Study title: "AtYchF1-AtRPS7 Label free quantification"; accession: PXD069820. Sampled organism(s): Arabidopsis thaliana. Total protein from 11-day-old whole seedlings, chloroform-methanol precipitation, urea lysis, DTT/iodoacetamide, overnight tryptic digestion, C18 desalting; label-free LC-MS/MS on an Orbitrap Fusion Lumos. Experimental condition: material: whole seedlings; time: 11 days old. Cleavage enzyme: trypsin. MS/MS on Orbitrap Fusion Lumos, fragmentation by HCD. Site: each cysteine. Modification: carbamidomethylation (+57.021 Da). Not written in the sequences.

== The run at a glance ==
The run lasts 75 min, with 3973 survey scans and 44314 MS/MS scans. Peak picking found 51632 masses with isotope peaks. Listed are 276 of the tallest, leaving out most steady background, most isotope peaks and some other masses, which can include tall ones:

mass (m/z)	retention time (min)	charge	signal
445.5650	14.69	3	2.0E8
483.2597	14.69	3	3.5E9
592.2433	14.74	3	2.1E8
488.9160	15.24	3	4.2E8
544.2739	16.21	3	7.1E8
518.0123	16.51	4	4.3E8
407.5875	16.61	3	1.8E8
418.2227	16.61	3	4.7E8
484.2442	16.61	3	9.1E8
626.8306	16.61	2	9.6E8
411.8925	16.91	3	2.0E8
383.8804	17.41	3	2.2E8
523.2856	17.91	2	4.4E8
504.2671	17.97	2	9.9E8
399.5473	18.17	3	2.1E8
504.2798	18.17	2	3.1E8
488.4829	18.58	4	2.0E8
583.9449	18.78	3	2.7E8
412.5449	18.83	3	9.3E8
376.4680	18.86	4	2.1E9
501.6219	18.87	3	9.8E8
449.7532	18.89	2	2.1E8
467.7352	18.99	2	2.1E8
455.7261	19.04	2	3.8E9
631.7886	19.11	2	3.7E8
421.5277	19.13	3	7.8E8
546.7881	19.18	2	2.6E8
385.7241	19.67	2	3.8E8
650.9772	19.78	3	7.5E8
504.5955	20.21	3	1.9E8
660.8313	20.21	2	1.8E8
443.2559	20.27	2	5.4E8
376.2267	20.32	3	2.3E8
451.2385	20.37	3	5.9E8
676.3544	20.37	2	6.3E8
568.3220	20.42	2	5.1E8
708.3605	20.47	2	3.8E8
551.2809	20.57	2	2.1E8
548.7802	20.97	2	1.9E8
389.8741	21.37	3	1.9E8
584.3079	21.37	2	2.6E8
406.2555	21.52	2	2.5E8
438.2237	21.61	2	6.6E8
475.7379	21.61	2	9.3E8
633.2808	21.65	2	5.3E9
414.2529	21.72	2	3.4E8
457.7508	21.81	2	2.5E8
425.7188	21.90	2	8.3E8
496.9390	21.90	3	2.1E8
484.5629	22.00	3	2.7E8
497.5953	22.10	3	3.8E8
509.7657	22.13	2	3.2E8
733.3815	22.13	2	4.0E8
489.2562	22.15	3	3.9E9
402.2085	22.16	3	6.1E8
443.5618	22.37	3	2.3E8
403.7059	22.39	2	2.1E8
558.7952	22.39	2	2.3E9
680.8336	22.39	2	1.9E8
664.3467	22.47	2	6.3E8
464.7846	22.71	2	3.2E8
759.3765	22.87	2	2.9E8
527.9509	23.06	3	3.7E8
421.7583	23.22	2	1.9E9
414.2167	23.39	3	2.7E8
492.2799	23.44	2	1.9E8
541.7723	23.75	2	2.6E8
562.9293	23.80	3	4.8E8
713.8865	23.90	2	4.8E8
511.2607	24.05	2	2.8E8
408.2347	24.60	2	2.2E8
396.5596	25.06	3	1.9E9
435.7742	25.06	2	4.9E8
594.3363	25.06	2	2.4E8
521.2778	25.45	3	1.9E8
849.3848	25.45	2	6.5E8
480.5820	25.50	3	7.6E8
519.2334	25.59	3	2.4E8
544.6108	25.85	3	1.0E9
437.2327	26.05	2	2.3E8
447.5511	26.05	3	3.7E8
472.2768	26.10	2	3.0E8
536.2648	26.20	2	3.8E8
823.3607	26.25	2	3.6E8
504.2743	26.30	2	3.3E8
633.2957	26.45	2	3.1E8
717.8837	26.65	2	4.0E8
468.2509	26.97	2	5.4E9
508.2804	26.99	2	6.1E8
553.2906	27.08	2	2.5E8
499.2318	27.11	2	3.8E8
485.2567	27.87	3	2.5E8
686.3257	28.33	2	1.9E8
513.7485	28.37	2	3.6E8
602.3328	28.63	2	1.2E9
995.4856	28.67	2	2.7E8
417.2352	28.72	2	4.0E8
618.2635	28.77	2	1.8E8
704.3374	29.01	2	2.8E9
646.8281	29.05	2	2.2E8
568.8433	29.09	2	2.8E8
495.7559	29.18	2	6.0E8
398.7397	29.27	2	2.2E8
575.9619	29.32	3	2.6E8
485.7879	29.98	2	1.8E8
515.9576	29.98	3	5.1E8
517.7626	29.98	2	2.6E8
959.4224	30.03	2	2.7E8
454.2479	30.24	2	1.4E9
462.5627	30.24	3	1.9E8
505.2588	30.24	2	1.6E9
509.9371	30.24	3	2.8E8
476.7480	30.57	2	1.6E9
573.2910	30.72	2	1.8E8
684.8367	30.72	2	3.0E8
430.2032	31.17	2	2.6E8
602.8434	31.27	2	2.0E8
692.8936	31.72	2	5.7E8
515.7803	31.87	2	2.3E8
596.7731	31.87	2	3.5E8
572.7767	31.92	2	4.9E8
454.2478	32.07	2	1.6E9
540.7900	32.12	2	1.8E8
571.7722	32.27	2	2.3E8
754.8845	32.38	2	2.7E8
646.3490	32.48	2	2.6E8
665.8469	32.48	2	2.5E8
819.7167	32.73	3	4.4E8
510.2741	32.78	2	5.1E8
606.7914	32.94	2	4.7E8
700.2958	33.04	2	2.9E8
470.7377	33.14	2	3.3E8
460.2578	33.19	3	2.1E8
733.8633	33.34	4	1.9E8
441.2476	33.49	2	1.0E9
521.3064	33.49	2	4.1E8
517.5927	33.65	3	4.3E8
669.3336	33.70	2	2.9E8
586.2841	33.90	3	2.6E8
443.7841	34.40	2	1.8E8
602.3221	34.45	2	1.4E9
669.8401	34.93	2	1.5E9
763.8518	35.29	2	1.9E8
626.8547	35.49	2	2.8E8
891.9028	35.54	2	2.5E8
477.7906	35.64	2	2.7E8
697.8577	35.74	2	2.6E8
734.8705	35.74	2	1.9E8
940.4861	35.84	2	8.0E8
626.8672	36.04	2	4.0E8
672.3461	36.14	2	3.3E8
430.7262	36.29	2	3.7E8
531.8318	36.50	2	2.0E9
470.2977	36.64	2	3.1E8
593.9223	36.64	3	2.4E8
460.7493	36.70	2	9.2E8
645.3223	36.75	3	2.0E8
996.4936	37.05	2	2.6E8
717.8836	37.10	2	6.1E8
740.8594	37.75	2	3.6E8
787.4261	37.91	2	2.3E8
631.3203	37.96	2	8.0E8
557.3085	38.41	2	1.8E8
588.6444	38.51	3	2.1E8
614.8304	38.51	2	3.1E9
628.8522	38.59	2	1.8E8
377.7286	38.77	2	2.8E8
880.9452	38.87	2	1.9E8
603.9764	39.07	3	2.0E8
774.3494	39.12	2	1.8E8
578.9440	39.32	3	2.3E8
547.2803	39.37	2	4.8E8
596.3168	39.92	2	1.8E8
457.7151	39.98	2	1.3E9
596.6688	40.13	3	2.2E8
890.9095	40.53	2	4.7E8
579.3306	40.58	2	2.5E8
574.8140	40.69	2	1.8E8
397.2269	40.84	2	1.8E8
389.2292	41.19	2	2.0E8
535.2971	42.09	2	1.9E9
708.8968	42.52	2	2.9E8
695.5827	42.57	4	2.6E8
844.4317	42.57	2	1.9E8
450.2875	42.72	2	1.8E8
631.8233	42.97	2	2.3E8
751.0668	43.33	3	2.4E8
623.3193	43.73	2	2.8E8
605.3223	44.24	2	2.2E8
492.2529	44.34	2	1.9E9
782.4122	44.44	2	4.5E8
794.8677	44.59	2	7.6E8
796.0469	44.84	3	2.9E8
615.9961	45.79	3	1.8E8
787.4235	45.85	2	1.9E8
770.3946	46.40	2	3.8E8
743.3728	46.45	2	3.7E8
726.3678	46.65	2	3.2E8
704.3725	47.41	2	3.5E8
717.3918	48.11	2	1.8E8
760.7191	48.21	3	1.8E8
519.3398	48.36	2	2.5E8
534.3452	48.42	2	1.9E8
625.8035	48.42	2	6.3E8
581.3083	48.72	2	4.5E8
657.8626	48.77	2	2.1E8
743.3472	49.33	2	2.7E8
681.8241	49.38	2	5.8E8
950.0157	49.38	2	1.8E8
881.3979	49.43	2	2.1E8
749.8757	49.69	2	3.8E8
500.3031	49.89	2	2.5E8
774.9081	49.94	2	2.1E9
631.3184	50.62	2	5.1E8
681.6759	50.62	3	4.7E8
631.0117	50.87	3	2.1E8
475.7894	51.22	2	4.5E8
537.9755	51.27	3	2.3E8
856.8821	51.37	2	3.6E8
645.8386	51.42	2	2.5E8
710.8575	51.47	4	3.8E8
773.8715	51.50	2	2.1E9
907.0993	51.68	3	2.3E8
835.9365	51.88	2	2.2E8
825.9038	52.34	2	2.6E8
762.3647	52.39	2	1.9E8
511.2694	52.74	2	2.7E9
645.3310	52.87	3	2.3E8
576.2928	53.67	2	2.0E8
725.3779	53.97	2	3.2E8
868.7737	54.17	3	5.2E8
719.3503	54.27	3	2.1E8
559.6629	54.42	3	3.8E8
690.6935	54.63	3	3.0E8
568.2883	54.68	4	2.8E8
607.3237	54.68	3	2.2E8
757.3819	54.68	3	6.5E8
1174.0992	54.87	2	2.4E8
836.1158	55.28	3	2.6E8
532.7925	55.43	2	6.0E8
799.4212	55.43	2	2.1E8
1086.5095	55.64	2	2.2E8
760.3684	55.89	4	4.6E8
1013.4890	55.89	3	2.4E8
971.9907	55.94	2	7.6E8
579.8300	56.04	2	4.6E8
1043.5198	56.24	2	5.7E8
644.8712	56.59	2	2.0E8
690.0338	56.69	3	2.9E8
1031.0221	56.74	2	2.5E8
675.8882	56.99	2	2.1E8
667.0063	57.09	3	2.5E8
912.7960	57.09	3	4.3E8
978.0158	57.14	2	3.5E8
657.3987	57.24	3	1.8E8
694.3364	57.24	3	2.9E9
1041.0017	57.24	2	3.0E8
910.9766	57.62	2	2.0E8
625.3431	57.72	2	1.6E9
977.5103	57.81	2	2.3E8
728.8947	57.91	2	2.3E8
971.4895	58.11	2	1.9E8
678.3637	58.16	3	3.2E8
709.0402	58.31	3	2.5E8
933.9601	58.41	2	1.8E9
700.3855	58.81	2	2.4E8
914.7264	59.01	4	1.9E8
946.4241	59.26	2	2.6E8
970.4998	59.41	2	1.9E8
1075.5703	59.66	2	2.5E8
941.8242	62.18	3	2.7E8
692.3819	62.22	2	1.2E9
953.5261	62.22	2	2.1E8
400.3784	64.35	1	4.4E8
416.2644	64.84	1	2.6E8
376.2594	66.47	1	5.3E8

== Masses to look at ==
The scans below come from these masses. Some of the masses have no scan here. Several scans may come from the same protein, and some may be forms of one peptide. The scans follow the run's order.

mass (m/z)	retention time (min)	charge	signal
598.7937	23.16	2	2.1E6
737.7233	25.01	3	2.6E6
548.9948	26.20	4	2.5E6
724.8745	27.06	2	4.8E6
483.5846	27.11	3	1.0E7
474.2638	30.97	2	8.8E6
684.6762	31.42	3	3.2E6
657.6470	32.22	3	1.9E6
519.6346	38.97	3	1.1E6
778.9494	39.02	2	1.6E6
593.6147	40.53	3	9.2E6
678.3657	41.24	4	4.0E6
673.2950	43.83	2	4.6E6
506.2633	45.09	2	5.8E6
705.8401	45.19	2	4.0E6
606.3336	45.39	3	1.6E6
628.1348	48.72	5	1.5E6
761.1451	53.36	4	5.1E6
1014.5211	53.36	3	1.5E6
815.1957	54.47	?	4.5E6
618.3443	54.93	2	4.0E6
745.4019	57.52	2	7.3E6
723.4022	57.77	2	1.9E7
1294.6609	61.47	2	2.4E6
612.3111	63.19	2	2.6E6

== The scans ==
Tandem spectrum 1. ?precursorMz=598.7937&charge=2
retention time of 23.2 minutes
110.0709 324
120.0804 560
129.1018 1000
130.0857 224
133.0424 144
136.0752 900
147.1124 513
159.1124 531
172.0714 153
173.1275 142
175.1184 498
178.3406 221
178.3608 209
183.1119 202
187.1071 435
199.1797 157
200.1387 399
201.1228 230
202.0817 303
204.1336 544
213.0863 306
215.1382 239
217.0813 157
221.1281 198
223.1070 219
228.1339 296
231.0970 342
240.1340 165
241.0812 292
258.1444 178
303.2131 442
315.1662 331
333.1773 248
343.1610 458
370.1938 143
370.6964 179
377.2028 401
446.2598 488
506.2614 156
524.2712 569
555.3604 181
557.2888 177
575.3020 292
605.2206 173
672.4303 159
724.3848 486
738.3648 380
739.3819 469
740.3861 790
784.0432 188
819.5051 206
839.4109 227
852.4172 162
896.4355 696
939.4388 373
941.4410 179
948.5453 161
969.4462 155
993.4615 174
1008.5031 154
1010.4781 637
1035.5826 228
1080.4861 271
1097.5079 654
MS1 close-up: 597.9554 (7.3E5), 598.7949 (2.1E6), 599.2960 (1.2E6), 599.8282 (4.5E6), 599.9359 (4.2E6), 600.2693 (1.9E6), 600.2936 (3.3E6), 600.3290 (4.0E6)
Proposed peptide: VSNGDSIFTEK
Certainty: 99%
Also possible: n/a
Protein: Large ribosomal subunit protein bL21m (RPL21M, Q8L9A0)
What each peak is: imm(F) (120.0804) | y1-H2O+ (129.1018) | y1-NH3+ (130.0857) | y1+ (147.1124) | a2+ (159.1124) | b2+ (187.1071) | y2-H2O+ (258.1444) | y3+ (377.2028) | y4-H2O+ (506.2614) | y4+ (524.2712) | y6+ (724.3848) | y7+ (839.4109) | y8+ (896.4355) | y9+ (1010.4781) | y10-NH3+ (1080.4861) | y10+ (1097.5079)

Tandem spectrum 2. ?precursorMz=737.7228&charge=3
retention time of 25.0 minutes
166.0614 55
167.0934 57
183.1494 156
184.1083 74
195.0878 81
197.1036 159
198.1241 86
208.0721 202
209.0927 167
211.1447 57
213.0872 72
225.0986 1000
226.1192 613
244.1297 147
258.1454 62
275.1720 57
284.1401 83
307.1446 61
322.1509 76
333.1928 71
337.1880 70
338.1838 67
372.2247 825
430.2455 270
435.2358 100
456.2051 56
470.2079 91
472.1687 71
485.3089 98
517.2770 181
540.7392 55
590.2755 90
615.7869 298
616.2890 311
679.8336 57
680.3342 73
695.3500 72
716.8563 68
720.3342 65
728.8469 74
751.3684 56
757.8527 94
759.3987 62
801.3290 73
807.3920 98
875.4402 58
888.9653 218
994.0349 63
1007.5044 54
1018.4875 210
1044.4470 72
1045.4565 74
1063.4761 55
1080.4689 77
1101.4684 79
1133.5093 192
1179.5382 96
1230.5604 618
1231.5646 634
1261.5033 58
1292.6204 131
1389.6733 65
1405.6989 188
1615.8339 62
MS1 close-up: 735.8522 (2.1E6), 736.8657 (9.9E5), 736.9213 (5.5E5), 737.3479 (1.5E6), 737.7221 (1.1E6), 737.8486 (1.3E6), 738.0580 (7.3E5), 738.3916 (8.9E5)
Proposed peptide: SHPIPNTNDSHSVQVIIPQK
Certainty: 90%
Also possible: n/a
Protein: Guanosine nucleotide diphosphate dissociation inhibitor 2 (GDI2, O24653)
What each peak is: a2+ (197.1036) | b2+ (225.0986) | y2-NH3+ (258.1454) | y2+ (275.1720) | b3+ (322.1509) | y3+ (372.2247) | b4+ (435.2358) | y4+ (485.3089) | b14++ (757.8527) | b15++ (807.3920) | y16++ (888.9653) | y18++ (994.0349) | b10+ (1063.4761)

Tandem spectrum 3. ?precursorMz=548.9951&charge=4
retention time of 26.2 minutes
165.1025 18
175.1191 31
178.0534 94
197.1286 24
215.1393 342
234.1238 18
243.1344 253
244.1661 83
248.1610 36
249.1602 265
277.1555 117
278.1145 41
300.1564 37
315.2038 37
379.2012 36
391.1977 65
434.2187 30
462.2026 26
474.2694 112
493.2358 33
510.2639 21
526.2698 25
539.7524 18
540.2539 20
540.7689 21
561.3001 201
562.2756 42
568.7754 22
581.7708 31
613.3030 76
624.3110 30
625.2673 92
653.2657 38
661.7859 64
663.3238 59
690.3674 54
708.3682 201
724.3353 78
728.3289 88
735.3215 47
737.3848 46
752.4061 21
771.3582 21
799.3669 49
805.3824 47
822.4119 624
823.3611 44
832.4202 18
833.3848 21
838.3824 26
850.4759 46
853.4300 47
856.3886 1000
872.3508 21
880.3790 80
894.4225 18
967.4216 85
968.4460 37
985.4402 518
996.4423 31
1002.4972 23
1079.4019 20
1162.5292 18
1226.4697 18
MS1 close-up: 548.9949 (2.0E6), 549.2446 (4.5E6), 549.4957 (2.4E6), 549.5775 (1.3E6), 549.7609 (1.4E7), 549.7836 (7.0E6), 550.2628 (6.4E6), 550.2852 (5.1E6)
Proposed peptide: KSDMYVFCCSYSHNVAPK
Certainty: 90%
Also possible: n/a
Protein: Guanosine nucleotide diphosphate dissociation inhibitor 2 (GDI2, O24653) (or a close relative)
What each peak is: y2+ (244.1661) | y3+ (315.2038) | b4+ (462.2026) | y10++ (581.7708) | b5+ (625.2673) | y11++ (661.7859) | b6+ (724.3353) | y12++ (735.3215) | y7+ (752.4061) | y9+ (1002.4972) | y10+ (1162.5292)
Likely interfering peptide: IEGADSFMTK, charge 2, m/z 549.76; its peaks: b2+ (243.1344) | y2+ (248.1610) | b3+ (300.1564) | y3+ (379.2012) | y4+ (526.2698) | y5+ (613.3030) | y6+ (728.3289) | y7+ (799.3669) | y8+ (856.3886)

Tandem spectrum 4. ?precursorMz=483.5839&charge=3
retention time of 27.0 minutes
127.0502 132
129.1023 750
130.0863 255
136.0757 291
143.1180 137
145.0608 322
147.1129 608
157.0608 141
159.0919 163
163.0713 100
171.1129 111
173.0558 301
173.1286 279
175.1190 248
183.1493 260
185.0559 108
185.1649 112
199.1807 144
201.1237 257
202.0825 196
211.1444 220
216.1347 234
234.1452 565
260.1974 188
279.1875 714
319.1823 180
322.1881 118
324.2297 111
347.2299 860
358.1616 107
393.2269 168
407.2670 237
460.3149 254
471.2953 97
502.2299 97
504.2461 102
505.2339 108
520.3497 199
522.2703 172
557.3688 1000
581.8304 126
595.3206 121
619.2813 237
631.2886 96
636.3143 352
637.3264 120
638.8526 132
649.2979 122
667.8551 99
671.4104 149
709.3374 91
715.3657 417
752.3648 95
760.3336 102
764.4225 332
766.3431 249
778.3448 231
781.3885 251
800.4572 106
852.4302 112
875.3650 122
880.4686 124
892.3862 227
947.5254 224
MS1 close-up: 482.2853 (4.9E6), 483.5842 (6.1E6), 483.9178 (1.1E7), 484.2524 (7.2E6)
Proposed peptide: DGNSKFENPILSK
Certainty: 99%
Also possible: n/a
Protein: Leucine aminopeptidase 1 (LAP1, P30184)
What each peak is: y1-H2O+ (129.1023) | y1-NH3+ (130.0863) | a2+ (145.0608) | y1+ (147.1129) | b2+ (173.0558) | internal LS-CO (173.1286) | internal PI-CO (183.1493) | internal LS (201.1237) | internal NS (202.0825) | internal PI (211.1444) | y2-H2O+ (216.1347) | y2+ (234.1452) | y5++ (279.1875) | internal PIL (324.2297) | y3+ (347.2299) | y4+ (460.3149) | b5+ (502.2299) | y5+ (557.3688) | y10++ (581.8304) | b6-H2O+ (631.2886) | y11++ (638.8526) | b6+ (649.2979) | y6+ (671.4104) | b7-H2O+ (760.3336) | b7+ (778.3448) | y7+ (800.4572) | b8-NH3+ (875.3650) | b8+ (892.3862) | y8+ (947.5254)
Likely interfering peptide: KGLTAEDVNEAFR, charge 3, m/z 483.92; its peaks: y1+ (175.1190) | y2+ (322.1881) | y3+ (393.2269) | b5+ (471.2953) | y4+ (522.2703) | y5+ (636.3143) | b7+ (715.3657)

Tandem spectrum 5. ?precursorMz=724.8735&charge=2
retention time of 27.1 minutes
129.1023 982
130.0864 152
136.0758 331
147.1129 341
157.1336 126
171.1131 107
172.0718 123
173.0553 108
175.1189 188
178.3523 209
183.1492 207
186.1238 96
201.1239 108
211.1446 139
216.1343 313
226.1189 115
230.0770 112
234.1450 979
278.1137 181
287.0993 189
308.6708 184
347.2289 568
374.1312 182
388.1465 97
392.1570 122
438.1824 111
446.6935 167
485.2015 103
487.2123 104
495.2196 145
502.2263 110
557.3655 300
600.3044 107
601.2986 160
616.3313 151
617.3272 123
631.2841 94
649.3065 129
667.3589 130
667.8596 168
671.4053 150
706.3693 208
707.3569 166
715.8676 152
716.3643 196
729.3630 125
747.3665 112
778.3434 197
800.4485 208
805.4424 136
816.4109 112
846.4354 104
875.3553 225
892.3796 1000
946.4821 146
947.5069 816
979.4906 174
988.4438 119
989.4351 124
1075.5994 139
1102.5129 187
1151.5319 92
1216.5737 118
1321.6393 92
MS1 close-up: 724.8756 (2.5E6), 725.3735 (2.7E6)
The same neutral mass as scan 4, in a different charge state and at about the same time. The peaks in common include scan 4's b7+, b8+, y1+, y2+, y3+, y5+, y6+ and y7+.
Proposed peptide: DGNSKFENPILSK
Certainty: 99%
Also possible: n/a
Protein: Leucine aminopeptidase 1 (LAP1, P30184)
What each peak is: y1-H2O+ (129.1023) | y1-NH3+ (130.0864) | y1+ (147.1129) | internal GN (172.0718) | b2+ (173.0553) | internal PI-CO (183.1492) | internal LS (201.1239) | internal PI (211.1446) | y2-H2O+ (216.1343) | y2+ (234.1450) | b3+ (287.0993) | y3+ (347.2289) | b4+ (374.1312) | b8-NH3++ (438.1824) | b8++ (446.6935) | b5-NH3+ (485.2015) | b9++ (495.2196) | b5+ (502.2263) | y5+ (557.3655) | b6-H2O+ (631.2841) | y12++ (667.3589) | y12++ isotope (667.8596) | y6+ (671.4053) | prec-H2O++ (715.8676) | prec-NH3++ (716.3643) | b7+ (778.3434) | y7+ (800.4485) | b8-NH3+ (875.3553) | b8+ (892.3796) | b9+ (989.4351) | b10+ (1102.5129)

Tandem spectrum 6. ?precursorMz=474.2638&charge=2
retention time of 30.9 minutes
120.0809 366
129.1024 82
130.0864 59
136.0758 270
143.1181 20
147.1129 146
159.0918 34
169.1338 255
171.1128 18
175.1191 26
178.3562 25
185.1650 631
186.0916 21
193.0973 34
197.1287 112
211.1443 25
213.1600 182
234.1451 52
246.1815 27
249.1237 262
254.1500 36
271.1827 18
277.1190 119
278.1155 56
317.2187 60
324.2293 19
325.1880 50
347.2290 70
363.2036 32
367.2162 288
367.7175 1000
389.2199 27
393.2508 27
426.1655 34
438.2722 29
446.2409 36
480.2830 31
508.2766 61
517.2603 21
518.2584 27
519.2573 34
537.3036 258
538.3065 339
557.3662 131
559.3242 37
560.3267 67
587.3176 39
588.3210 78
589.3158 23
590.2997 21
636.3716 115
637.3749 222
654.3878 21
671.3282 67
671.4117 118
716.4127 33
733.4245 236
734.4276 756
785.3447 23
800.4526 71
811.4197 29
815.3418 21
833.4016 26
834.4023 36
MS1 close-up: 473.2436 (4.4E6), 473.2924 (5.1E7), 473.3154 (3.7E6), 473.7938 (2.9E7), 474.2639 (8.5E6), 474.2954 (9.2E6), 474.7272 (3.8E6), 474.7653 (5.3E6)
Compared with scan 4, this peptide measures about 501.22 Da lighter. The peaks in common include scan 4's y1+, y2+, y3+, y5+, y6+ and y7+.
Proposed peptide: FENPILSK
Certainty: 99%
Also possible: n/a
Protein: Leucine aminopeptidase 1 (LAP1, P30184)
What each peak is: imm(F) (120.0809) | y1-H2O+ (129.1024) | y1-NH3+ (130.0864) | y1+ (147.1129) | y2+ (234.1451) | a2+ (249.1237) | b2+ (277.1190) | y3+ (347.2290) | y5+ (557.3662) | y6-NH3+ (654.3878) | y6+ (671.4117) | y7+ (800.4526)
Likely interfering peptide: LVPVGYGIK, charge 2, m/z 473.29; its peaks: b2+ (213.1600) | y3+ (317.2187) | y4+ (480.2830) | y5+ (537.3036) | y6+ (636.3716) | y7+ (733.4245)

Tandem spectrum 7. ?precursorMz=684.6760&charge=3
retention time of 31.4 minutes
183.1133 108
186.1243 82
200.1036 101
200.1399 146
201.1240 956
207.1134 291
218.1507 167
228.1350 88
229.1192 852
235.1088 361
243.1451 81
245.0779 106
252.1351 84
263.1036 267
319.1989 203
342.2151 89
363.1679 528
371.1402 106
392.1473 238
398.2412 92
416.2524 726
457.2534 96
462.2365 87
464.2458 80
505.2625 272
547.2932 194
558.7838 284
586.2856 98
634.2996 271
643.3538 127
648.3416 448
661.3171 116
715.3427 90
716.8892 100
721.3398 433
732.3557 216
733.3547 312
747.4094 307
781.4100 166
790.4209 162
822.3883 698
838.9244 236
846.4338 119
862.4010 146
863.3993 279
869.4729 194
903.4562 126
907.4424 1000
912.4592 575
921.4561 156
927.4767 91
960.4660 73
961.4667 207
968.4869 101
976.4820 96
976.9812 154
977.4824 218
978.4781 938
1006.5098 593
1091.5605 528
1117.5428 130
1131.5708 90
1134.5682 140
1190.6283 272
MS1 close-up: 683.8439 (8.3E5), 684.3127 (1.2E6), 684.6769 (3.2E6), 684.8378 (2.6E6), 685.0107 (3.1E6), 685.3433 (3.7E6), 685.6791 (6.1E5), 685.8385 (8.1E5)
Proposed peptide: VEFDEGGKVIGVTSEGETAK
Certainty: 99%
Also possible: n/a
Protein: Guanosine nucleotide diphosphate dissociation inhibitor 2 (GDI2, O24653)
What each peak is: internal GK (186.1243) | y2-H2O+ (200.1399) | a2+ (201.1240) | y2+ (218.1507) | b2+ (229.1192) | internal GGK (243.1451) | internal DE (245.0779) | internal FD (263.1036) | y3+ (319.1989) | internal GGKV (342.2151) | internal EFD (392.1473) | y5+ (505.2625) | y15++ (716.8892) | y7+ (721.3398) | y16++ (781.4100) | y8+ (822.3883) | y17++ (838.9244) | b8+ (862.4010) | y18++ (912.4592) | y9+ (921.4561) | y10-H2O+ (960.4660) | b9+ (961.4667) | y19++ (976.9812) | y19++ isotope (977.4824) | y10+ (978.4781) | y11+ (1091.5605) | b11+ (1131.5708) | y12+ (1190.6283)
Likely interfering peptide: YAQVCVTMPTAK, charge 2, m/z 684.84; its peaks: b2+ (235.1088) | b3+ (363.1679) | y4+ (416.2524) | b4+ (462.2365) | y5+ (547.2932) | y6+ (648.3416) | y7+ (747.4094) | y8+ (907.4424) | y9+ (1006.5098) | y10+ (1134.5682)

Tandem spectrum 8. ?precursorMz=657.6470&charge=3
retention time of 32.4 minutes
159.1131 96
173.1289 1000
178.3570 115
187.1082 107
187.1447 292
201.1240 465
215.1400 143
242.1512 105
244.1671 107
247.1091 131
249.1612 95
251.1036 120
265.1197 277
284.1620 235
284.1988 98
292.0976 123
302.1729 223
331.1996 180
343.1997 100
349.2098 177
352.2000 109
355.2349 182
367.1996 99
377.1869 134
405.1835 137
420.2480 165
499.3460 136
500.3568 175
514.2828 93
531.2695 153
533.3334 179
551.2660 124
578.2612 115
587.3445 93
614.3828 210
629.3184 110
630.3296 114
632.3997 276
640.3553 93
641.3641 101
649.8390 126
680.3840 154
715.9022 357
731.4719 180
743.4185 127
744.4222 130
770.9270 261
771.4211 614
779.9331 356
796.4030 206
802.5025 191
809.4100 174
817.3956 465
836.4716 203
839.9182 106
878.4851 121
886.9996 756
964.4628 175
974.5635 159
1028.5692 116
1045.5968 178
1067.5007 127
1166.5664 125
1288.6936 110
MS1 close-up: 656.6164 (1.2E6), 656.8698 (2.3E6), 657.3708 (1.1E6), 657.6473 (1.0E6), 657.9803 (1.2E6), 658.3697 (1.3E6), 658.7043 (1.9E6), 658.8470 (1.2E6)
Proposed peptide: EYSPAEKVEEAEEIGYK
Certainty: 90%
Also possible: n/a
Protein: Large ribosomal subunit protein bL21m (RPL21M, Q8L9A0)
What each peak is: a2+ (265.1197) | y3+ (367.1996) | y14+++ (531.2695) | y14++ (796.4030) | y7+ (809.4100) | y15++ (839.9182) | y9+ (1067.5007) | y10+ (1166.5664)
Likely interfering peptide: TVTIQAADKDQAVVLATTK, charge 3, m/z 658.37; its peaks: b2+ (201.1240) | b3+ (302.1729) | y3+ (349.2098) | y4+ (420.2480) | y5+ (533.3334) | y6+ (632.3997) | y7+ (731.4719) | y10+ (1045.5968)

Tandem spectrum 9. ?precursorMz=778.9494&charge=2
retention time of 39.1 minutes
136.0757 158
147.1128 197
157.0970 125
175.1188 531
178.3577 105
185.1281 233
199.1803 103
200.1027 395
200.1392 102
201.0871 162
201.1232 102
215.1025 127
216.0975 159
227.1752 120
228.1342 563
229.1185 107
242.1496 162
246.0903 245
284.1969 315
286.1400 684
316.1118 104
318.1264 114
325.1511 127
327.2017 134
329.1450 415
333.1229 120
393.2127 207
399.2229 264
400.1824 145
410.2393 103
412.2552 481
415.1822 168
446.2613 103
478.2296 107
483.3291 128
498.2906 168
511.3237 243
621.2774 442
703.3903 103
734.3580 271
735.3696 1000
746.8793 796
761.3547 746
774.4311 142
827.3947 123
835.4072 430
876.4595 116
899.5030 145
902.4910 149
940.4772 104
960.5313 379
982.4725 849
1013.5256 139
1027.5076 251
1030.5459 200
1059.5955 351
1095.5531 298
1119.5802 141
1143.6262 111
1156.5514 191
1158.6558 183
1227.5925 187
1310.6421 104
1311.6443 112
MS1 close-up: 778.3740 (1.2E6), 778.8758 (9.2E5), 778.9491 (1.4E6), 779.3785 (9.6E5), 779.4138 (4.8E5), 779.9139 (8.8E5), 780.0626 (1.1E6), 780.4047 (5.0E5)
Proposed peptide: GDILVVGVTEKDLAK
Certainty: 99%
Also possible: n/a
Protein: Leucine aminopeptidase 1 (LAP1, P30184)
What each peak is: y1+ (147.1128) | y2-H2O+ (200.1392) | y2-NH3+ (201.1232) | b3+ (286.1400) | b4+ (399.2229) | y4+ (446.2613) | b5+ (498.2906) | y6+ (703.3903) | y9+ (960.5313) | y10+ (1059.5955) | y11+ (1158.6558)
Likely interfering peptide: MNSQIFTLGCTQR, charge 2, m/z 778.37; its peaks: y1+ (175.1188) | b2+ (246.0903) | b3+ (333.1229) | y5+ (621.2774) | y6+ (734.3580) | y7+ (835.4072) | y8+ (982.4725) | y9+ (1095.5531) | y11+ (1310.6421)

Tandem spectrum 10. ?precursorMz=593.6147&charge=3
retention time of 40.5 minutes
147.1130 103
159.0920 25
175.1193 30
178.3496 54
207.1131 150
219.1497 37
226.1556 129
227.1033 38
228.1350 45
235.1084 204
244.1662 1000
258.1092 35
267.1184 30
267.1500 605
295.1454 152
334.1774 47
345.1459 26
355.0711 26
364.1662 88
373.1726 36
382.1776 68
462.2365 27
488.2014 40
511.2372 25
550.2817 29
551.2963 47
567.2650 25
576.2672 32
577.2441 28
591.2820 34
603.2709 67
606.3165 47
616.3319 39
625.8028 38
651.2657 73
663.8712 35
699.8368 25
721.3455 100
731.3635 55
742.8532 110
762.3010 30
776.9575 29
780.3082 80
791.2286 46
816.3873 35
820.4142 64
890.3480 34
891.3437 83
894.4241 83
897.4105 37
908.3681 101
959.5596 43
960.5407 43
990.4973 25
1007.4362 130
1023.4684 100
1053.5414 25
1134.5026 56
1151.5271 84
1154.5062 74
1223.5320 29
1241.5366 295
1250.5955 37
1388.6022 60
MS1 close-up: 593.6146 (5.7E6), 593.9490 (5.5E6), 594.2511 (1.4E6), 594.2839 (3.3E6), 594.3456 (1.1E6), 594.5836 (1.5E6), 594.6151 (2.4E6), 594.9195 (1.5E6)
Proposed peptide: FFSFVQEYDEKDPK
Certainty: 99%
Also possible: n/a
Protein: Guanosine nucleotide diphosphate dissociation inhibitor 2 (GDI2, O24653)
What each peak is: y1+ (147.1130) | internal FS-CO (207.1131) | y2-H2O+ (226.1556) | internal VQ (228.1350) | internal FS (235.1084) | y2+ (244.1662) | internal QE (258.1092) | a2+ (267.1500) | b2+ (295.1454) | internal SFV (334.1774) | b3-H2O+ (364.1662) | internal DEK (373.1726) | b3+ (382.1776) | internal SFVQ (462.2365) | internal DEKD (488.2014) | b4-H2O+ (511.2372) | y9-H2O++ (567.2650) | y9++ (576.2672) | y5+ (616.3319) | y10++ (625.8028) | y6+ (731.3635) | y12++ (742.8532) | y13++ (816.3873) | y7+ (894.4241) | y8+ (1023.4684) | y9-NH3+ (1134.5026) | y9+ (1151.5271) | y10+ (1250.5955)

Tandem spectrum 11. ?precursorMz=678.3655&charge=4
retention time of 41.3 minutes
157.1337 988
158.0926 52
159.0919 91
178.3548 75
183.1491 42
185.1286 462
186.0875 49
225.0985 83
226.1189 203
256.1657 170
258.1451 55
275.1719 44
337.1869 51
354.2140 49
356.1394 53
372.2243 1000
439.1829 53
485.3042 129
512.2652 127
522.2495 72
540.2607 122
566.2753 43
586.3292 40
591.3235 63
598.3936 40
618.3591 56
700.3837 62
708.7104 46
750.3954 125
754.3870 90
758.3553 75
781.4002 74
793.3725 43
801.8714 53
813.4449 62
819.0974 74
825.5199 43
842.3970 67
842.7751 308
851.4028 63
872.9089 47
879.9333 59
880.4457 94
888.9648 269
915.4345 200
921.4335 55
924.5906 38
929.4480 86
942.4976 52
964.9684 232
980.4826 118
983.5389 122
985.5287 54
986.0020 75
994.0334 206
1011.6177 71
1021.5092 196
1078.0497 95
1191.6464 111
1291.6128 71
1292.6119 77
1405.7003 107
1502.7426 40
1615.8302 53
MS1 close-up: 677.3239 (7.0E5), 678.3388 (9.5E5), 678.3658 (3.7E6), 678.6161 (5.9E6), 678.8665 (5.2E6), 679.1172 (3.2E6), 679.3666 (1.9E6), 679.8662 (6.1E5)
Relative to scan 2, this peptide measures about 499.29 Da heavier. The peaks in common include scan 2's y2+, y3+, y4+, y16++ and y18++.
Proposed peptide: AIAIMSHPIPNTNDSHSVQVIIPQK
Certainty: 99%
Also possible: n/a
Protein: Guanosine nucleotide diphosphate dissociation inhibitor 2 (GDI2, O24653)
What each peak is: a2+ (157.1337) | b2+ (185.1286) | internal SH (225.0985) | internal PQ (226.1189) | b3+ (256.1657) | y2-NH3+ (258.1451) | y2+ (275.1719) | y3-H2O+ (354.2140) | internal MSH (356.1394) | y3+ (372.2243) | y4+ (485.3042) | y5+ (598.3936) | y11++ (618.3591) | y19+++ (708.7104) | y21+++ (781.4002) | y22+++ (819.0974) | y7+ (825.5199) | y23+++ (842.7751) | y16-NH3++ (880.4457) | y16++ (888.9648) | y8+ (924.5906) | y18-NH3++ (985.5287) | y18++ (994.0334) | y9+ (1011.6177)

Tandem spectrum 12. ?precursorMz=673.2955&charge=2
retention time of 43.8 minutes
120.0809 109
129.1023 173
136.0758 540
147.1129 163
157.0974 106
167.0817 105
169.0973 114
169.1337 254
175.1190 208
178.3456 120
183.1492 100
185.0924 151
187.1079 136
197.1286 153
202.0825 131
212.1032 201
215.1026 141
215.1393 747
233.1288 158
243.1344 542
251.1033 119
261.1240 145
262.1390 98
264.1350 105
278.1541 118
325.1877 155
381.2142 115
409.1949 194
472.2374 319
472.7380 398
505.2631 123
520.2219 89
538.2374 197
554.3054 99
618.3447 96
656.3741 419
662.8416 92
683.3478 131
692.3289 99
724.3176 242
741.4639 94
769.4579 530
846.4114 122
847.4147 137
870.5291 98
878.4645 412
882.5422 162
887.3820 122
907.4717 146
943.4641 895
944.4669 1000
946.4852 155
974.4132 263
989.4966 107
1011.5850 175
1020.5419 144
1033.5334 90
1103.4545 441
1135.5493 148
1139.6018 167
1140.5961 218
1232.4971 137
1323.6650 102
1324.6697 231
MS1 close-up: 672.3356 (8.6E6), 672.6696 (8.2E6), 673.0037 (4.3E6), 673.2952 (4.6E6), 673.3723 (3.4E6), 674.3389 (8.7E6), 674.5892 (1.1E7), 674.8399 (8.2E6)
Proposed peptide: LEESYWEMMK
Certainty: 99%
Also possible: n/a
Protein: Leucine aminopeptidase 1 (LAP1, P30184)
What each peak is: y1-H2O+ (129.1023) | imm(Y) (136.0758) | y1+ (147.1129) | a2+ (215.1393) | b2+ (243.1344) | y2-NH3+ (261.1240) | y2+ (278.1541) | y3+ (409.1949) | y4-H2O+ (520.2219) | y4+ (538.2374) | y5+ (724.3176) | y6+ (887.3820) | y7+ (974.4132) | y8+ (1103.4545) | y9+ (1232.4971)

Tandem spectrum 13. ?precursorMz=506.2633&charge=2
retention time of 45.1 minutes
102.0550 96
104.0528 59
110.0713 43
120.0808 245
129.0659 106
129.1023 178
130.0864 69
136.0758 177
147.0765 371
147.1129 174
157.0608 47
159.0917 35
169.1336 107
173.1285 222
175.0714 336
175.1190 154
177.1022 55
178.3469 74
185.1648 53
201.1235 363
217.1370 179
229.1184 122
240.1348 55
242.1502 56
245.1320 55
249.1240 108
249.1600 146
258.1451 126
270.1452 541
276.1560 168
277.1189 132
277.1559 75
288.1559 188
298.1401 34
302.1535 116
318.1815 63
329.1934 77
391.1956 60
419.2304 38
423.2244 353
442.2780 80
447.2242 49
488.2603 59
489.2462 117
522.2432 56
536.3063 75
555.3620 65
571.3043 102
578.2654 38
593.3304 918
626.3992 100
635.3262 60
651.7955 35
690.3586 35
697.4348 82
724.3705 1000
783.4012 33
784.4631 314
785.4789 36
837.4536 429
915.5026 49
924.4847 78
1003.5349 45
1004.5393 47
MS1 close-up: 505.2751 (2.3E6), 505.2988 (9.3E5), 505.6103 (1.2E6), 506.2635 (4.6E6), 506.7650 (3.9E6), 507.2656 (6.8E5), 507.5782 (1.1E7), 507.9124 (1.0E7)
Proposed peptide: SSLMGIFEK
Certainty: 99%
Also possible: n/a
Protein: Guanosine nucleotide diphosphate dissociation inhibitor 2 (GDI2, O24653)
What each peak is: imm(E) (102.0550) | imm(M) (104.0528) | imm(F) (120.0808) | y1-H2O+ (129.1023) | y1-NH3+ (130.0864) | a2+ (147.0765) | y1+ (147.1129) | b2-H2O+ (157.0608) | internal SL-CO (173.1285) | b2+ (175.0714) | internal SL (201.1235) | internal LM-CO (217.1370) | internal LM (245.1320) | internal FE-CO (249.1240) | y2-H2O+ (258.1451) | b3-H2O+ (270.1452) | y2+ (276.1560) | internal FE (277.1189) | b3+ (288.1559) | internal LMG (302.1535) | internal GIF (318.1815) | y7++ (419.2304) | y3+ (423.2244) | internal GIFE (447.2242) | y4+ (536.3063) | y5+ (593.3304) | y6+ (724.3705) | y7+ (837.4536) | y8+ (924.4847)
Likely interfering peptide: DLSAALLGPR, charge 2, m/z 506.79; its peaks: y1+ (175.1190) | b2+ (229.1184) | y3+ (329.1934) | y4+ (442.2780) | y5+ (555.3620) | y6+ (626.3992) | y7+ (697.4348) | y8+ (784.4631)

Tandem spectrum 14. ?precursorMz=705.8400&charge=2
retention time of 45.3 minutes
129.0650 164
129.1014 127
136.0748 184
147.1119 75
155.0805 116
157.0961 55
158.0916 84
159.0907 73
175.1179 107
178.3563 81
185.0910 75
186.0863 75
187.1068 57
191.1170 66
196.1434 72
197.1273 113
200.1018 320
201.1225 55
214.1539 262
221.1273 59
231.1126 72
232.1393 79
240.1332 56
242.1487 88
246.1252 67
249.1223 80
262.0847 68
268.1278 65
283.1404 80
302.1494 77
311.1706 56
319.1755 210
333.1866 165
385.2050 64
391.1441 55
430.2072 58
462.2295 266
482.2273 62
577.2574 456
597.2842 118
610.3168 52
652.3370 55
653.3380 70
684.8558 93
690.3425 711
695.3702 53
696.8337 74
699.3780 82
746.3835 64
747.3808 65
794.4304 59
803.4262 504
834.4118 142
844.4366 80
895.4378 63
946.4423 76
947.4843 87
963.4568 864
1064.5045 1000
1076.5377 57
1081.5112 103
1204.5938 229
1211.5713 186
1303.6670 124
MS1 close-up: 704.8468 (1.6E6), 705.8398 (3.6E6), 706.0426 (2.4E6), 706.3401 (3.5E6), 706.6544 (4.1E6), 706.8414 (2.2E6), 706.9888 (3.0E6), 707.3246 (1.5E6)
Proposed peptide: AGAFTCLLDETGR
Certainty: 99%
Also possible: n/a
Protein: Haloacid dehalogenase-like hydrolase domain-containing protein At2g33255 (At2g33255, Q8RYE9)
What each peak is: b2+ (129.0650) | y1-NH3+ (158.0916) | y1+ (175.1179) | b3+ (200.1018) | internal FT-CO (221.1273) | internal FT-H2O (231.1126) | y2+ (232.1393) | internal FT (249.1223) | internal TC (262.0847) | y3+ (333.1866) | b5-H2O+ (430.2072) | y4+ (462.2295) | y8++ (482.2273) | y5+ (577.2574) | y10-H2O++ (597.2842) | y6+ (690.3425) | prec-H2O++ (696.8337) | y7+ (803.4262) | b8+ (834.4118) | y8-NH3+ (946.4423) | y8+ (963.4568) | y9+ (1064.5045) | y10+ (1211.5713)

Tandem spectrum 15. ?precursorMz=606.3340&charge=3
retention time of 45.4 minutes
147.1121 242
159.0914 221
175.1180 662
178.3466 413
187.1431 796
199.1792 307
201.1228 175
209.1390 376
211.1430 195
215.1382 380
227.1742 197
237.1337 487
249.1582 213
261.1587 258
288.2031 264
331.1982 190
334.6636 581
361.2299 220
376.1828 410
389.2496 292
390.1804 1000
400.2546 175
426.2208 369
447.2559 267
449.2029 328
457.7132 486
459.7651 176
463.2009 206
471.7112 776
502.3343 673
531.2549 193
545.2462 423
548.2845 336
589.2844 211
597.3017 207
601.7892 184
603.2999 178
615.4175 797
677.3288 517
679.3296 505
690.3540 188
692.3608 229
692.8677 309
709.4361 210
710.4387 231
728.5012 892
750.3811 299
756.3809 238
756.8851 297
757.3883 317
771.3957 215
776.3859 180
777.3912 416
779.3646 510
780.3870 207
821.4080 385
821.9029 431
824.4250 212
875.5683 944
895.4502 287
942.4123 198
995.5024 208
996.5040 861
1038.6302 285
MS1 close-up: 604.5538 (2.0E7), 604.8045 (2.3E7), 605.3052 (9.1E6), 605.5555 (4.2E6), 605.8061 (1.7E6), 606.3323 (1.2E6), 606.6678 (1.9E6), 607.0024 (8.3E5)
Proposed peptide: HRENNQYFLILTLR
Certainty: 99%
Also possible: n/a
Protein: Small ribosomal subunit protein uS8c (rps8, P56801)
What each peak is: y1+ (175.1180) | y2+ (288.2031) | y3+ (389.2496) | b6++ (390.1804) | b7-NH3++ (463.2009) | b7++ (471.7112) | y4+ (502.3343) | b8++ (545.2462) | b9++ (601.7892) | y5+ (615.4175) | y6+ (728.5012) | b12-NH3++ (756.8851) | b12-NH3++ isotope (757.3883) | y7+ (875.5683) | b7+ (942.4123) | y8+ (1038.6302)

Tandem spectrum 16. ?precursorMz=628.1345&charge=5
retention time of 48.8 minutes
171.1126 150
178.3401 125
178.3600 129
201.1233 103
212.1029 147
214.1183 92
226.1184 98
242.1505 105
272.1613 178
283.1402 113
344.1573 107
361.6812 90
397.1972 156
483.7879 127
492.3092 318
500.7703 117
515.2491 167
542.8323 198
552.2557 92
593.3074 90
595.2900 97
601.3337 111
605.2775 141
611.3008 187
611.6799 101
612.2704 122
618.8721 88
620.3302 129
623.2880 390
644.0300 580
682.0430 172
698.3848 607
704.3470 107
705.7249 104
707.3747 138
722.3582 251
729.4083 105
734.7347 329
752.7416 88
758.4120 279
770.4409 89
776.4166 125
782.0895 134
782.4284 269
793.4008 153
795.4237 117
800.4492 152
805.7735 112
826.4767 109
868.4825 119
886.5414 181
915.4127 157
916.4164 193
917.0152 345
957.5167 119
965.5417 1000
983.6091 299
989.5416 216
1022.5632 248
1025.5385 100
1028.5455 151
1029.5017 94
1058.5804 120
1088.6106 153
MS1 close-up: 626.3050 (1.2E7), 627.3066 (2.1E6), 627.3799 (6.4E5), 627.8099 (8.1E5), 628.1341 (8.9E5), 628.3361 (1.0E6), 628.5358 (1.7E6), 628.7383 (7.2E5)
Proposed peptide: MGSYLAVAAASANPPHFIHLVYKPPNGSVK
Certainty: 99%
Also possible: n/a
Protein: Leucine aminopeptidase 1 (LAP1, P30184)
What each peak is: internal AV (171.1126) | internal NP (212.1029) | internal AAA (214.1183) | internal AVA (242.1505) | internal ANP (283.1402) | internal ASAN (344.1573) | b5+ (552.2557) | a6+ (595.2900) | y6+ (601.3337) | b6-H2O+ (605.2775) | y16+++ (611.6799) | b6+ (623.2880) | y17+++ (644.0300) | y18+++ (682.0430) | y7+ (698.3848) | b7-H2O+ (704.3470) | y19+++ (705.7249) | b7+ (722.3582) | y20+++ (734.7347) | y21+++ (758.4120) | y22+++ (782.0895) | y22+++ isotope (782.4284) | b8+ (793.4008) | y23+++ (805.7735) | y8+ (826.4767) | y15++ (868.4825) | y16++ (917.0152) | y17++ (965.5417) | y9+ (989.5416) | y18++ (1022.5632) | y10+ (1088.6106)

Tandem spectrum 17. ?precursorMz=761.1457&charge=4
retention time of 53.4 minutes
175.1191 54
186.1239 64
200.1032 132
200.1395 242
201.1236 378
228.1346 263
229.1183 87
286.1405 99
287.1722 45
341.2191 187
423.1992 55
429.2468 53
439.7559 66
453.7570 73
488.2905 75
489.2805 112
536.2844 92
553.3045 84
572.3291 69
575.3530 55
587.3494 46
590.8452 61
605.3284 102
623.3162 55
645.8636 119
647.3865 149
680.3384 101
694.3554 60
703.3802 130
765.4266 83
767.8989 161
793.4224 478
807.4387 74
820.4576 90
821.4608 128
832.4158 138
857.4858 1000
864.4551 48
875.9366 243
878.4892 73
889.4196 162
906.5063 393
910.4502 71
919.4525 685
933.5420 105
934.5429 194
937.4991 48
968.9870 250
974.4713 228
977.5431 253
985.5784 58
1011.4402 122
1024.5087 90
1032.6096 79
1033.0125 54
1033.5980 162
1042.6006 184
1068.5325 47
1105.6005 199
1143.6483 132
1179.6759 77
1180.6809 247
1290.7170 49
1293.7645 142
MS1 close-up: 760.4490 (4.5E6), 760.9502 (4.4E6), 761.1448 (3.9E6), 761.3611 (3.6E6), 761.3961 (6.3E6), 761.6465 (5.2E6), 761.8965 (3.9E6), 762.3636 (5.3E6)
Proposed peptide: VDAHLSGLLAQVSSEEDFTGKPGQSTVLR
Certainty: 99%
Also possible: n/a
Protein: Leucine aminopeptidase 1 (LAP1, P30184)
What each peak is: y1+ (175.1191) | internal GK (186.1239) | internal AQ (200.1032) | internal QV-CO (200.1395) | internal LS (201.1236) | internal QV (228.1346) | b3+ (286.1405) | internal TGK (287.1722) | b4+ (423.1992) | y8++ (429.2468) | b9++ (453.7570) | b10++ (489.2805) | b5+ (536.2844) | b11++ (553.3045) | y11++ (572.3291) | y5+ (575.3530) | b6+ (623.3162) | y12++ (645.8636) | b7+ (680.3384) | y13++ (703.3802) | a8+ (765.4266) | y14++ (767.8989) | b8+ (793.4224) | y15++ (832.4158) | y8+ (857.4858) | y16++ (875.9366) | b9+ (906.5063) | y17-H2O++ (910.4502) | y17++ (919.4525) | y18++ (968.9870) | b10+ (977.5431) | y9+ (985.5784) | y19-NH3++ (1024.5087) | y19++ (1033.0125) | y10+ (1042.6006) | y20++ (1068.5325) | b11+ (1105.6005) | y11+ (1143.6483) | y12+ (1290.7170)

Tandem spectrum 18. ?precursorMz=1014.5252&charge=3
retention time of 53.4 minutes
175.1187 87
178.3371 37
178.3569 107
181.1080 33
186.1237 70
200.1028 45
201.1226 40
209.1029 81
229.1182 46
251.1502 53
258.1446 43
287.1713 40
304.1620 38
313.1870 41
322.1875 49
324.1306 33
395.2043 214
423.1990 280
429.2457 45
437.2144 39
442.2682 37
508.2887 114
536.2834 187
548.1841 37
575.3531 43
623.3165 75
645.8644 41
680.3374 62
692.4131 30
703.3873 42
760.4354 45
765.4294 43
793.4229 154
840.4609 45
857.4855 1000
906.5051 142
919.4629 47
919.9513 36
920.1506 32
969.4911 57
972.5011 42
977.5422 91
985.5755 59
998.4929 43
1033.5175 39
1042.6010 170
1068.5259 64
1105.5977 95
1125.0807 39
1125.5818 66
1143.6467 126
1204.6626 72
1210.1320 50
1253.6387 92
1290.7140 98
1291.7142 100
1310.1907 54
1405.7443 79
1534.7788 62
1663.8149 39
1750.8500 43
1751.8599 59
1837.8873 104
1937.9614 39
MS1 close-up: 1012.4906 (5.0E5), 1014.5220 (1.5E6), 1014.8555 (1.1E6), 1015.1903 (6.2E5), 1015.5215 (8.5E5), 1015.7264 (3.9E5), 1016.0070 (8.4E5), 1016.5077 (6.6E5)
The same neutral mass as scan 17, at another charge and at about the same time. Recurring here: scan 17's y9+, y10+, y11+, y12+, y12++, y13++, y17++ and y20++.
Proposed peptide: VDAHLSGLLAQVSSEEDFTGKPGQSTVLR
Certainty: 99%
Also possible: n/a
Protein: Leucine aminopeptidase 1 (LAP1, P30184)
What each peak is: y1+ (175.1187) | internal AH-CO (181.1080) | internal GK (186.1237) | internal AQ (200.1028) | internal LS (201.1226) | internal AH (209.1029) | internal HL (251.1502) | a3+ (258.1446) | internal TGK (287.1713) | internal LAQ (313.1870) | internal AHL (322.1875) | internal DAH (324.1306) | a4+ (395.2043) | b4+ (423.1990) | y8++ (429.2457) | internal DAHL (437.2144) | a5+ (508.2887) | b5+ (536.2834) | y5+ (575.3531) | b6+ (623.3165) | y12++ (645.8644) | b7+ (680.3374) | y13++ (703.3873) | y7+ (760.4354) | a8+ (765.4294) | b8+ (793.4229) | y8-NH3+ (840.4609) | y8+ (857.4855) | b9+ (906.5051) | y17++ (919.4629) | b10+ (977.5422) | y9+ (985.5755) | y10+ (1042.6010) | y20++ (1068.5259) | b11+ (1105.5977) | y21++ (1125.0807) | y21++ isotope (1125.5818) | y11+ (1143.6467) | b12+ (1204.6626) | y23++ (1210.1320) | y24++ (1253.6387) | y12+ (1290.7140) | b13+ (1291.7142) | y25++ (1310.1907) | y13+ (1405.7443) | y14+ (1534.7788) | y15+ (1663.8149) | y16+ (1750.8500) | b17+ (1751.8599) | y17+ (1837.8873)

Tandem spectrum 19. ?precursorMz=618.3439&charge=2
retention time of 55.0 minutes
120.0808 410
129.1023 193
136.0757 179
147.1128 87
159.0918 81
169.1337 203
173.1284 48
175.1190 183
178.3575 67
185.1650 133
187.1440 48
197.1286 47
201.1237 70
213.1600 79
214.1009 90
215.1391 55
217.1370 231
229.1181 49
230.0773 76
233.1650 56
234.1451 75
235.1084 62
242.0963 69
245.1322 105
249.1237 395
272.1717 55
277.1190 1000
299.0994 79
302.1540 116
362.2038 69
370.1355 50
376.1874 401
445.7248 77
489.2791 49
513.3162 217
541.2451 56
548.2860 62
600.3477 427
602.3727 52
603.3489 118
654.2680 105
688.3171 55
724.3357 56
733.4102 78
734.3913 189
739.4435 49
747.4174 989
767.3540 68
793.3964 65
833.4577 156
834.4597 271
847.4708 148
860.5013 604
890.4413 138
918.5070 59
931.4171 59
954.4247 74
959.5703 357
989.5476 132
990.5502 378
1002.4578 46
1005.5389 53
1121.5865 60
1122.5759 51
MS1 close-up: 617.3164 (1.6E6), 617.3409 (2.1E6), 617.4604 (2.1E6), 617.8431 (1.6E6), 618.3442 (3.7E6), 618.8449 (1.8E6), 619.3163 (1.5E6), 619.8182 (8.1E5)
Proposed peptide: FEVIFSPALGR
Certainty: 99%
Also possible: n/a
Protein: Haloacid dehalogenase-like hydrolase domain-containing protein At2g33255 (At2g33255, Q8RYE9)
What each peak is: imm(F) (120.0808) | y1+ (175.1190) | internal VI-CO (185.1650) | internal EV-CO (201.1237) | internal VI (213.1600) | internal EV (229.1181) | internal FS (235.1084) | a2+ (249.1237) | b2+ (277.1190) | b3+ (376.1874) | y5+ (513.3162) | y6+ (600.3477) | y7+ (747.4174) | y8+ (860.5013) | y9+ (959.5703)

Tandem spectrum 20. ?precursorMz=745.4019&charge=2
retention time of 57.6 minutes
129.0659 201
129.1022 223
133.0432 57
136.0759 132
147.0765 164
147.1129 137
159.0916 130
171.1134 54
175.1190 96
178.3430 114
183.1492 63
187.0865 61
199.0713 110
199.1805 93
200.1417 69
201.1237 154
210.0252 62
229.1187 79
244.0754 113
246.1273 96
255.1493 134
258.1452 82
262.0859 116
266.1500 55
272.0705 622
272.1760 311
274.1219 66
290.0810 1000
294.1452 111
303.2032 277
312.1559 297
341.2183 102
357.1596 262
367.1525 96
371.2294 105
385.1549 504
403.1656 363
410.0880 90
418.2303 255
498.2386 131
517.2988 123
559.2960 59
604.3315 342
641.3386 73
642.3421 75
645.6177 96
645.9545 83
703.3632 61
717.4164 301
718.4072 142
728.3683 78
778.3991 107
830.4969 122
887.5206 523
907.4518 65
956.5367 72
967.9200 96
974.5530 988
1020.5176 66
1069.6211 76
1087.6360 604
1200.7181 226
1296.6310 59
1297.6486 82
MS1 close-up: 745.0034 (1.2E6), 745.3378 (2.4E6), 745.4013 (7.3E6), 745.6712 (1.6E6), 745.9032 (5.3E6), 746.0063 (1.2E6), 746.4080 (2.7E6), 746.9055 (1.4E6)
Proposed peptide: ECILSGLLSVDGVK
Certainty: 99%
Also possible: n/a
Protein: Guanosine nucleotide diphosphate dissociation inhibitor 2 (GDI2, O24653)
What each peak is: y1-H2O+ (129.1022) | imm(C(cam)) (133.0432) | y1+ (147.1129) | internal GL (171.1134) | internal LS (201.1237) | internal CI-CO (246.1273) | internal LSG (258.1452) | a2+ (262.0859) | b2-H2O+ (272.0705) | internal CI (274.1219) | b2+ (290.0810) | y3+ (303.2032) | internal ILSG (371.2294) | b3-H2O+ (385.1549) | b3+ (403.1656) | y4+ (418.2303) | b4-H2O+ (498.2386) | y5+ (517.2988) | y6+ (604.3315) | y7+ (717.4164) | y8+ (830.4969) | y9+ (887.5206) | y10-H2O+ (956.5367) | y10+ (974.5530) | y11-H2O+ (1069.6211) | y11+ (1087.6360) | y12+ (1200.7181)

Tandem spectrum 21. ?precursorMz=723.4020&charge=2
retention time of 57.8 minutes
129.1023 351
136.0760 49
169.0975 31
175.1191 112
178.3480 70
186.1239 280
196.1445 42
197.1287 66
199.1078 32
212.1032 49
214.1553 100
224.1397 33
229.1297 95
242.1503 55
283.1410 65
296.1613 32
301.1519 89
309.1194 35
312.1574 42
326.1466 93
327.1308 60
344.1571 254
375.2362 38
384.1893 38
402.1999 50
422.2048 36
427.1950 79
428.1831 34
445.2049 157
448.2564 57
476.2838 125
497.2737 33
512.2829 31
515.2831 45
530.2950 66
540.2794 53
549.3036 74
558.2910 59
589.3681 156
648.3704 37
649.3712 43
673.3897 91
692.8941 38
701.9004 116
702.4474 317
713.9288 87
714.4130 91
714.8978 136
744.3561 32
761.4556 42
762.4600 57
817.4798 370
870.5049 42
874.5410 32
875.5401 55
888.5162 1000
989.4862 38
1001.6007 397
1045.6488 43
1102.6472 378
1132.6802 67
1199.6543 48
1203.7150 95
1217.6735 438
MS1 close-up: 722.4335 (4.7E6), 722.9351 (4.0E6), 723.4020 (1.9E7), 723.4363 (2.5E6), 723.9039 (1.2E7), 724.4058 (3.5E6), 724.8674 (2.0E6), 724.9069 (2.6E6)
Proposed peptide: (carb)-GKDTIADIITSIR
Certainty: 80%
Also possible: GK(carb)DTIADIITSIR (confidence 10%)
Positional isomers that this scan does not fully resolve.
Protein: Small ribosomal subunit protein uS8c (rps8, P56801)
What each peak is, taking the likeliest candidate: y1+ (175.1191) | b2-NH3+ (212.1032) | b2+ (229.1297) | b3-H2O+ (326.1466) | b3-NH3+ (327.1308) | b3+ (344.1571) | y3+ (375.2362) | b4-H2O+ (427.1950) | b4-NH3+ (428.1831) | b4+ (445.2049) | y4+ (476.2838) | a5+ (530.2950) | b5-H2O+ (540.2794) | b5+ (558.2910) | y5+ (589.3681) | y12++ (673.3897) | y6+ (702.4474) | b7+ (744.3561) | y7+ (817.4798) | y8-H2O+ (870.5049) | y8+ (888.5162) | y9+ (1001.6007) | y10+ (1102.6472) | y11-H2O+ (1199.6543) | y11+ (1217.6735)

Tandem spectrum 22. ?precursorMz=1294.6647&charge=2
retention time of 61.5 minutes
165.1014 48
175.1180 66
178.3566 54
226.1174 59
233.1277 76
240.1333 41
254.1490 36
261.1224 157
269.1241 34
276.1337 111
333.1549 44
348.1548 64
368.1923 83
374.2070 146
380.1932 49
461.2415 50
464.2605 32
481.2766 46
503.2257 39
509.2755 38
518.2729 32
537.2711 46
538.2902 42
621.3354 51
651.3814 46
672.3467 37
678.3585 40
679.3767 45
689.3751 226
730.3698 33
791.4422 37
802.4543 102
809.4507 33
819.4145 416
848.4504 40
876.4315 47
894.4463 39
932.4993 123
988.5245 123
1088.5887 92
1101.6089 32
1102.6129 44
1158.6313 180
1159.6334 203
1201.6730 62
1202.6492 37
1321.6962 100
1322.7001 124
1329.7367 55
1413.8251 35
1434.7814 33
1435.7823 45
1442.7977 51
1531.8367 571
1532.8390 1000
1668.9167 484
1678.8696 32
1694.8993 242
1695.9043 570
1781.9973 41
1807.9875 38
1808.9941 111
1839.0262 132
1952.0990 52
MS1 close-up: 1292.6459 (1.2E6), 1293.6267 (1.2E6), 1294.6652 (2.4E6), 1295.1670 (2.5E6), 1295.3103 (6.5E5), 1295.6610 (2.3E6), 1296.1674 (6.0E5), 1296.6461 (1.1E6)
Proposed peptide: FQGTSPYIYPLYGLGELPQAFAR
Certainty: 99%
Also possible: n/a
Protein: Guanosine nucleotide diphosphate dissociation inhibitor 2 (GDI2, O24653)
What each peak is: y1+ (175.1180) | b2+ (276.1337) | b3+ (333.1549) | internal SPY (348.1548) | internal PYI (374.2070) | internal SPYI (461.2415) | y4+ (464.2605) | b5-H2O+ (503.2257) | internal PYIY (537.2711) | y6-NH3+ (672.3467) | y6+ (689.3751) | y7+ (802.4543) | b8-H2O+ (876.4315) | b8+ (894.4463) | y9+ (988.5245) | y10+ (1101.6089) | y11+ (1158.6313) | y11+ isotope (1159.6334) | y12+ (1321.6962) | y12+ isotope (1322.7001) | y13+ (1434.7814) | y13+ isotope (1435.7823) | y14+ (1531.8367) | y14+ isotope (1532.8390) | y15+ (1694.8993) | y16+ (1807.9875)

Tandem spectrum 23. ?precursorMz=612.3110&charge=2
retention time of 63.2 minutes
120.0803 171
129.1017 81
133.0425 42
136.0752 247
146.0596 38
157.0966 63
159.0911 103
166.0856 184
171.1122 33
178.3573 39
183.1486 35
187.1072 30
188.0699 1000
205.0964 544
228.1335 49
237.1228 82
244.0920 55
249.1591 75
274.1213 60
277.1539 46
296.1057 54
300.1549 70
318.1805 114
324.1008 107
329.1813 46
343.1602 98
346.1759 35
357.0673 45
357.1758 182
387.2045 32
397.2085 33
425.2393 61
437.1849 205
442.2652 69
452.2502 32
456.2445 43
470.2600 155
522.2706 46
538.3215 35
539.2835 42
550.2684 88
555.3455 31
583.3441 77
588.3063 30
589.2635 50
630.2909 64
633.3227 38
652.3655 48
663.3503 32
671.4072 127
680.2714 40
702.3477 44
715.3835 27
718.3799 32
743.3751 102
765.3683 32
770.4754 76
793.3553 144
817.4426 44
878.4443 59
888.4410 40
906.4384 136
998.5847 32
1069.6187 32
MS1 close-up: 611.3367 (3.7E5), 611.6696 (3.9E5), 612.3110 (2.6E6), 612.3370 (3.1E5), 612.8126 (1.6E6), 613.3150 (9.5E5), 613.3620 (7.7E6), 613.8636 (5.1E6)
Proposed peptide: IGGEILCYIW
Certainty: 99%
Also possible: n/a
Protein: Small ribosomal subunit protein uS8c (rps8, P56801)
What each peak is: imm(C(cam)) (133.0425) | imm(Y) (136.0752) | imm(W) (159.0911) | b2+ (171.1122) | y1+ (205.0964) | b3+ (228.1335) | internal GGE (244.0920) | internal GEI (300.1549) | y2+ (318.1805) | a4+ (329.1813) | b4+ (357.1758) | internal ILC (387.2045) | internal LCY (437.1849) | a5+ (442.2652) | b5-H2O+ (452.2502) | b5+ (470.2600) | internal ILCY (550.2684) | a6+ (555.3455) | b6+ (583.3441) | a7+ (715.3835) | b7+ (743.3751) | a8+ (878.4443) | b8+ (906.4384)

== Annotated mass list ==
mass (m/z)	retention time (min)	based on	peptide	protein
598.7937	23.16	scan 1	VSNGDSIFTEK	RPL21M
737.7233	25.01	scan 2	SHPIPNTNDSHSVQVIIPQK	GDI2
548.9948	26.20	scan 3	KSDMYVFCCSYSHNVAPK	GDI2 (or a close relative)
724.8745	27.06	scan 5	DGNSKFENPILSK	LAP1
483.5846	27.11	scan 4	DGNSKFENPILSK	LAP1
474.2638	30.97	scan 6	FENPILSK	LAP1
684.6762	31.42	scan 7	VEFDEGGKVIGVTSEGETAK	GDI2
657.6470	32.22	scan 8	EYSPAEKVEEAEEIGYK	RPL21M
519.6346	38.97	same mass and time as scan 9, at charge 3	GDILVVGVTEKDLAK	LAP1
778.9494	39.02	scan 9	GDILVVGVTEKDLAK	LAP1
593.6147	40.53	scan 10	FFSFVQEYDEKDPK	GDI2
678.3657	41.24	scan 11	AIAIMSHPIPNTNDSHSVQVIIPQK	GDI2
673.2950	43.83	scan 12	LEESYWEMMK	LAP1
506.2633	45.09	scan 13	SSLMGIFEK	GDI2
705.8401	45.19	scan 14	AGAFTCLLDETGR	At2g33255
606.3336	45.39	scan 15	HRENNQYFLILTLR	rps8
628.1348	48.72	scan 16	MGSYLAVAAASANPPHFIHLVYKPPNGSVK	LAP1
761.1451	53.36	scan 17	VDAHLSGLLAQVSSEEDFTGKPGQSTVLR	LAP1
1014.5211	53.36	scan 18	VDAHLSGLLAQVSSEEDFTGKPGQSTVLR	LAP1
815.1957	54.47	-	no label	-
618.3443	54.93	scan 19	FEVIFSPALGR	At2g33255
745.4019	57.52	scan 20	ECILSGLLSVDGVK	GDI2
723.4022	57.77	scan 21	(carb)-GKDTIADIITSIR (site uncertain)	rps8
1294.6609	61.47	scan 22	FQGTSPYIYPLYGLGELPQAFAR	GDI2
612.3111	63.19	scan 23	IGGEILCYIW	rps8

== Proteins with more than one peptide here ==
- Scans 1 and 8: 2 peptides of Large ribosomal subunit protein bL21m (RPL21M, Q8L9A0). These scans cover residues 106-122 and 153-163 of its 270 residues.
- Scans 2, 3, 7, 10, 11, 13, 20 and 22: 8 peptides of Guanosine nucleotide diphosphate dissociation inhibitor 2 (GDI2, O24653). These scans cover residues 16-29, 128-136, 142-155, 218-240, 258-277, 301-325 and 330-347 of its 444 residues. 1 of the peptides could also come from a close relative.
- Scans 4, 5, 6, 9, 12, 16, 17 and 18: 6 peptides of Leucine aminopeptidase 1 (LAP1, P30184). These scans cover residues 32-88, 251-280 and 443-452 of its 520 residues.
- Scans 14 and 19: 2 peptides of Haloacid dehalogenase-like hydrolase domain-containing protein At2g33255 (At2g33255, Q8RYE9). These scans cover residues 145-155 and 198-210 of its 245 residues.
- Scans 15, 21 and 23: 3 peptides of Small ribosomal subunit protein uS8c (rps8, P56801). These scans cover residues 2-14, 51-64 and 125-134 of its 134 residues.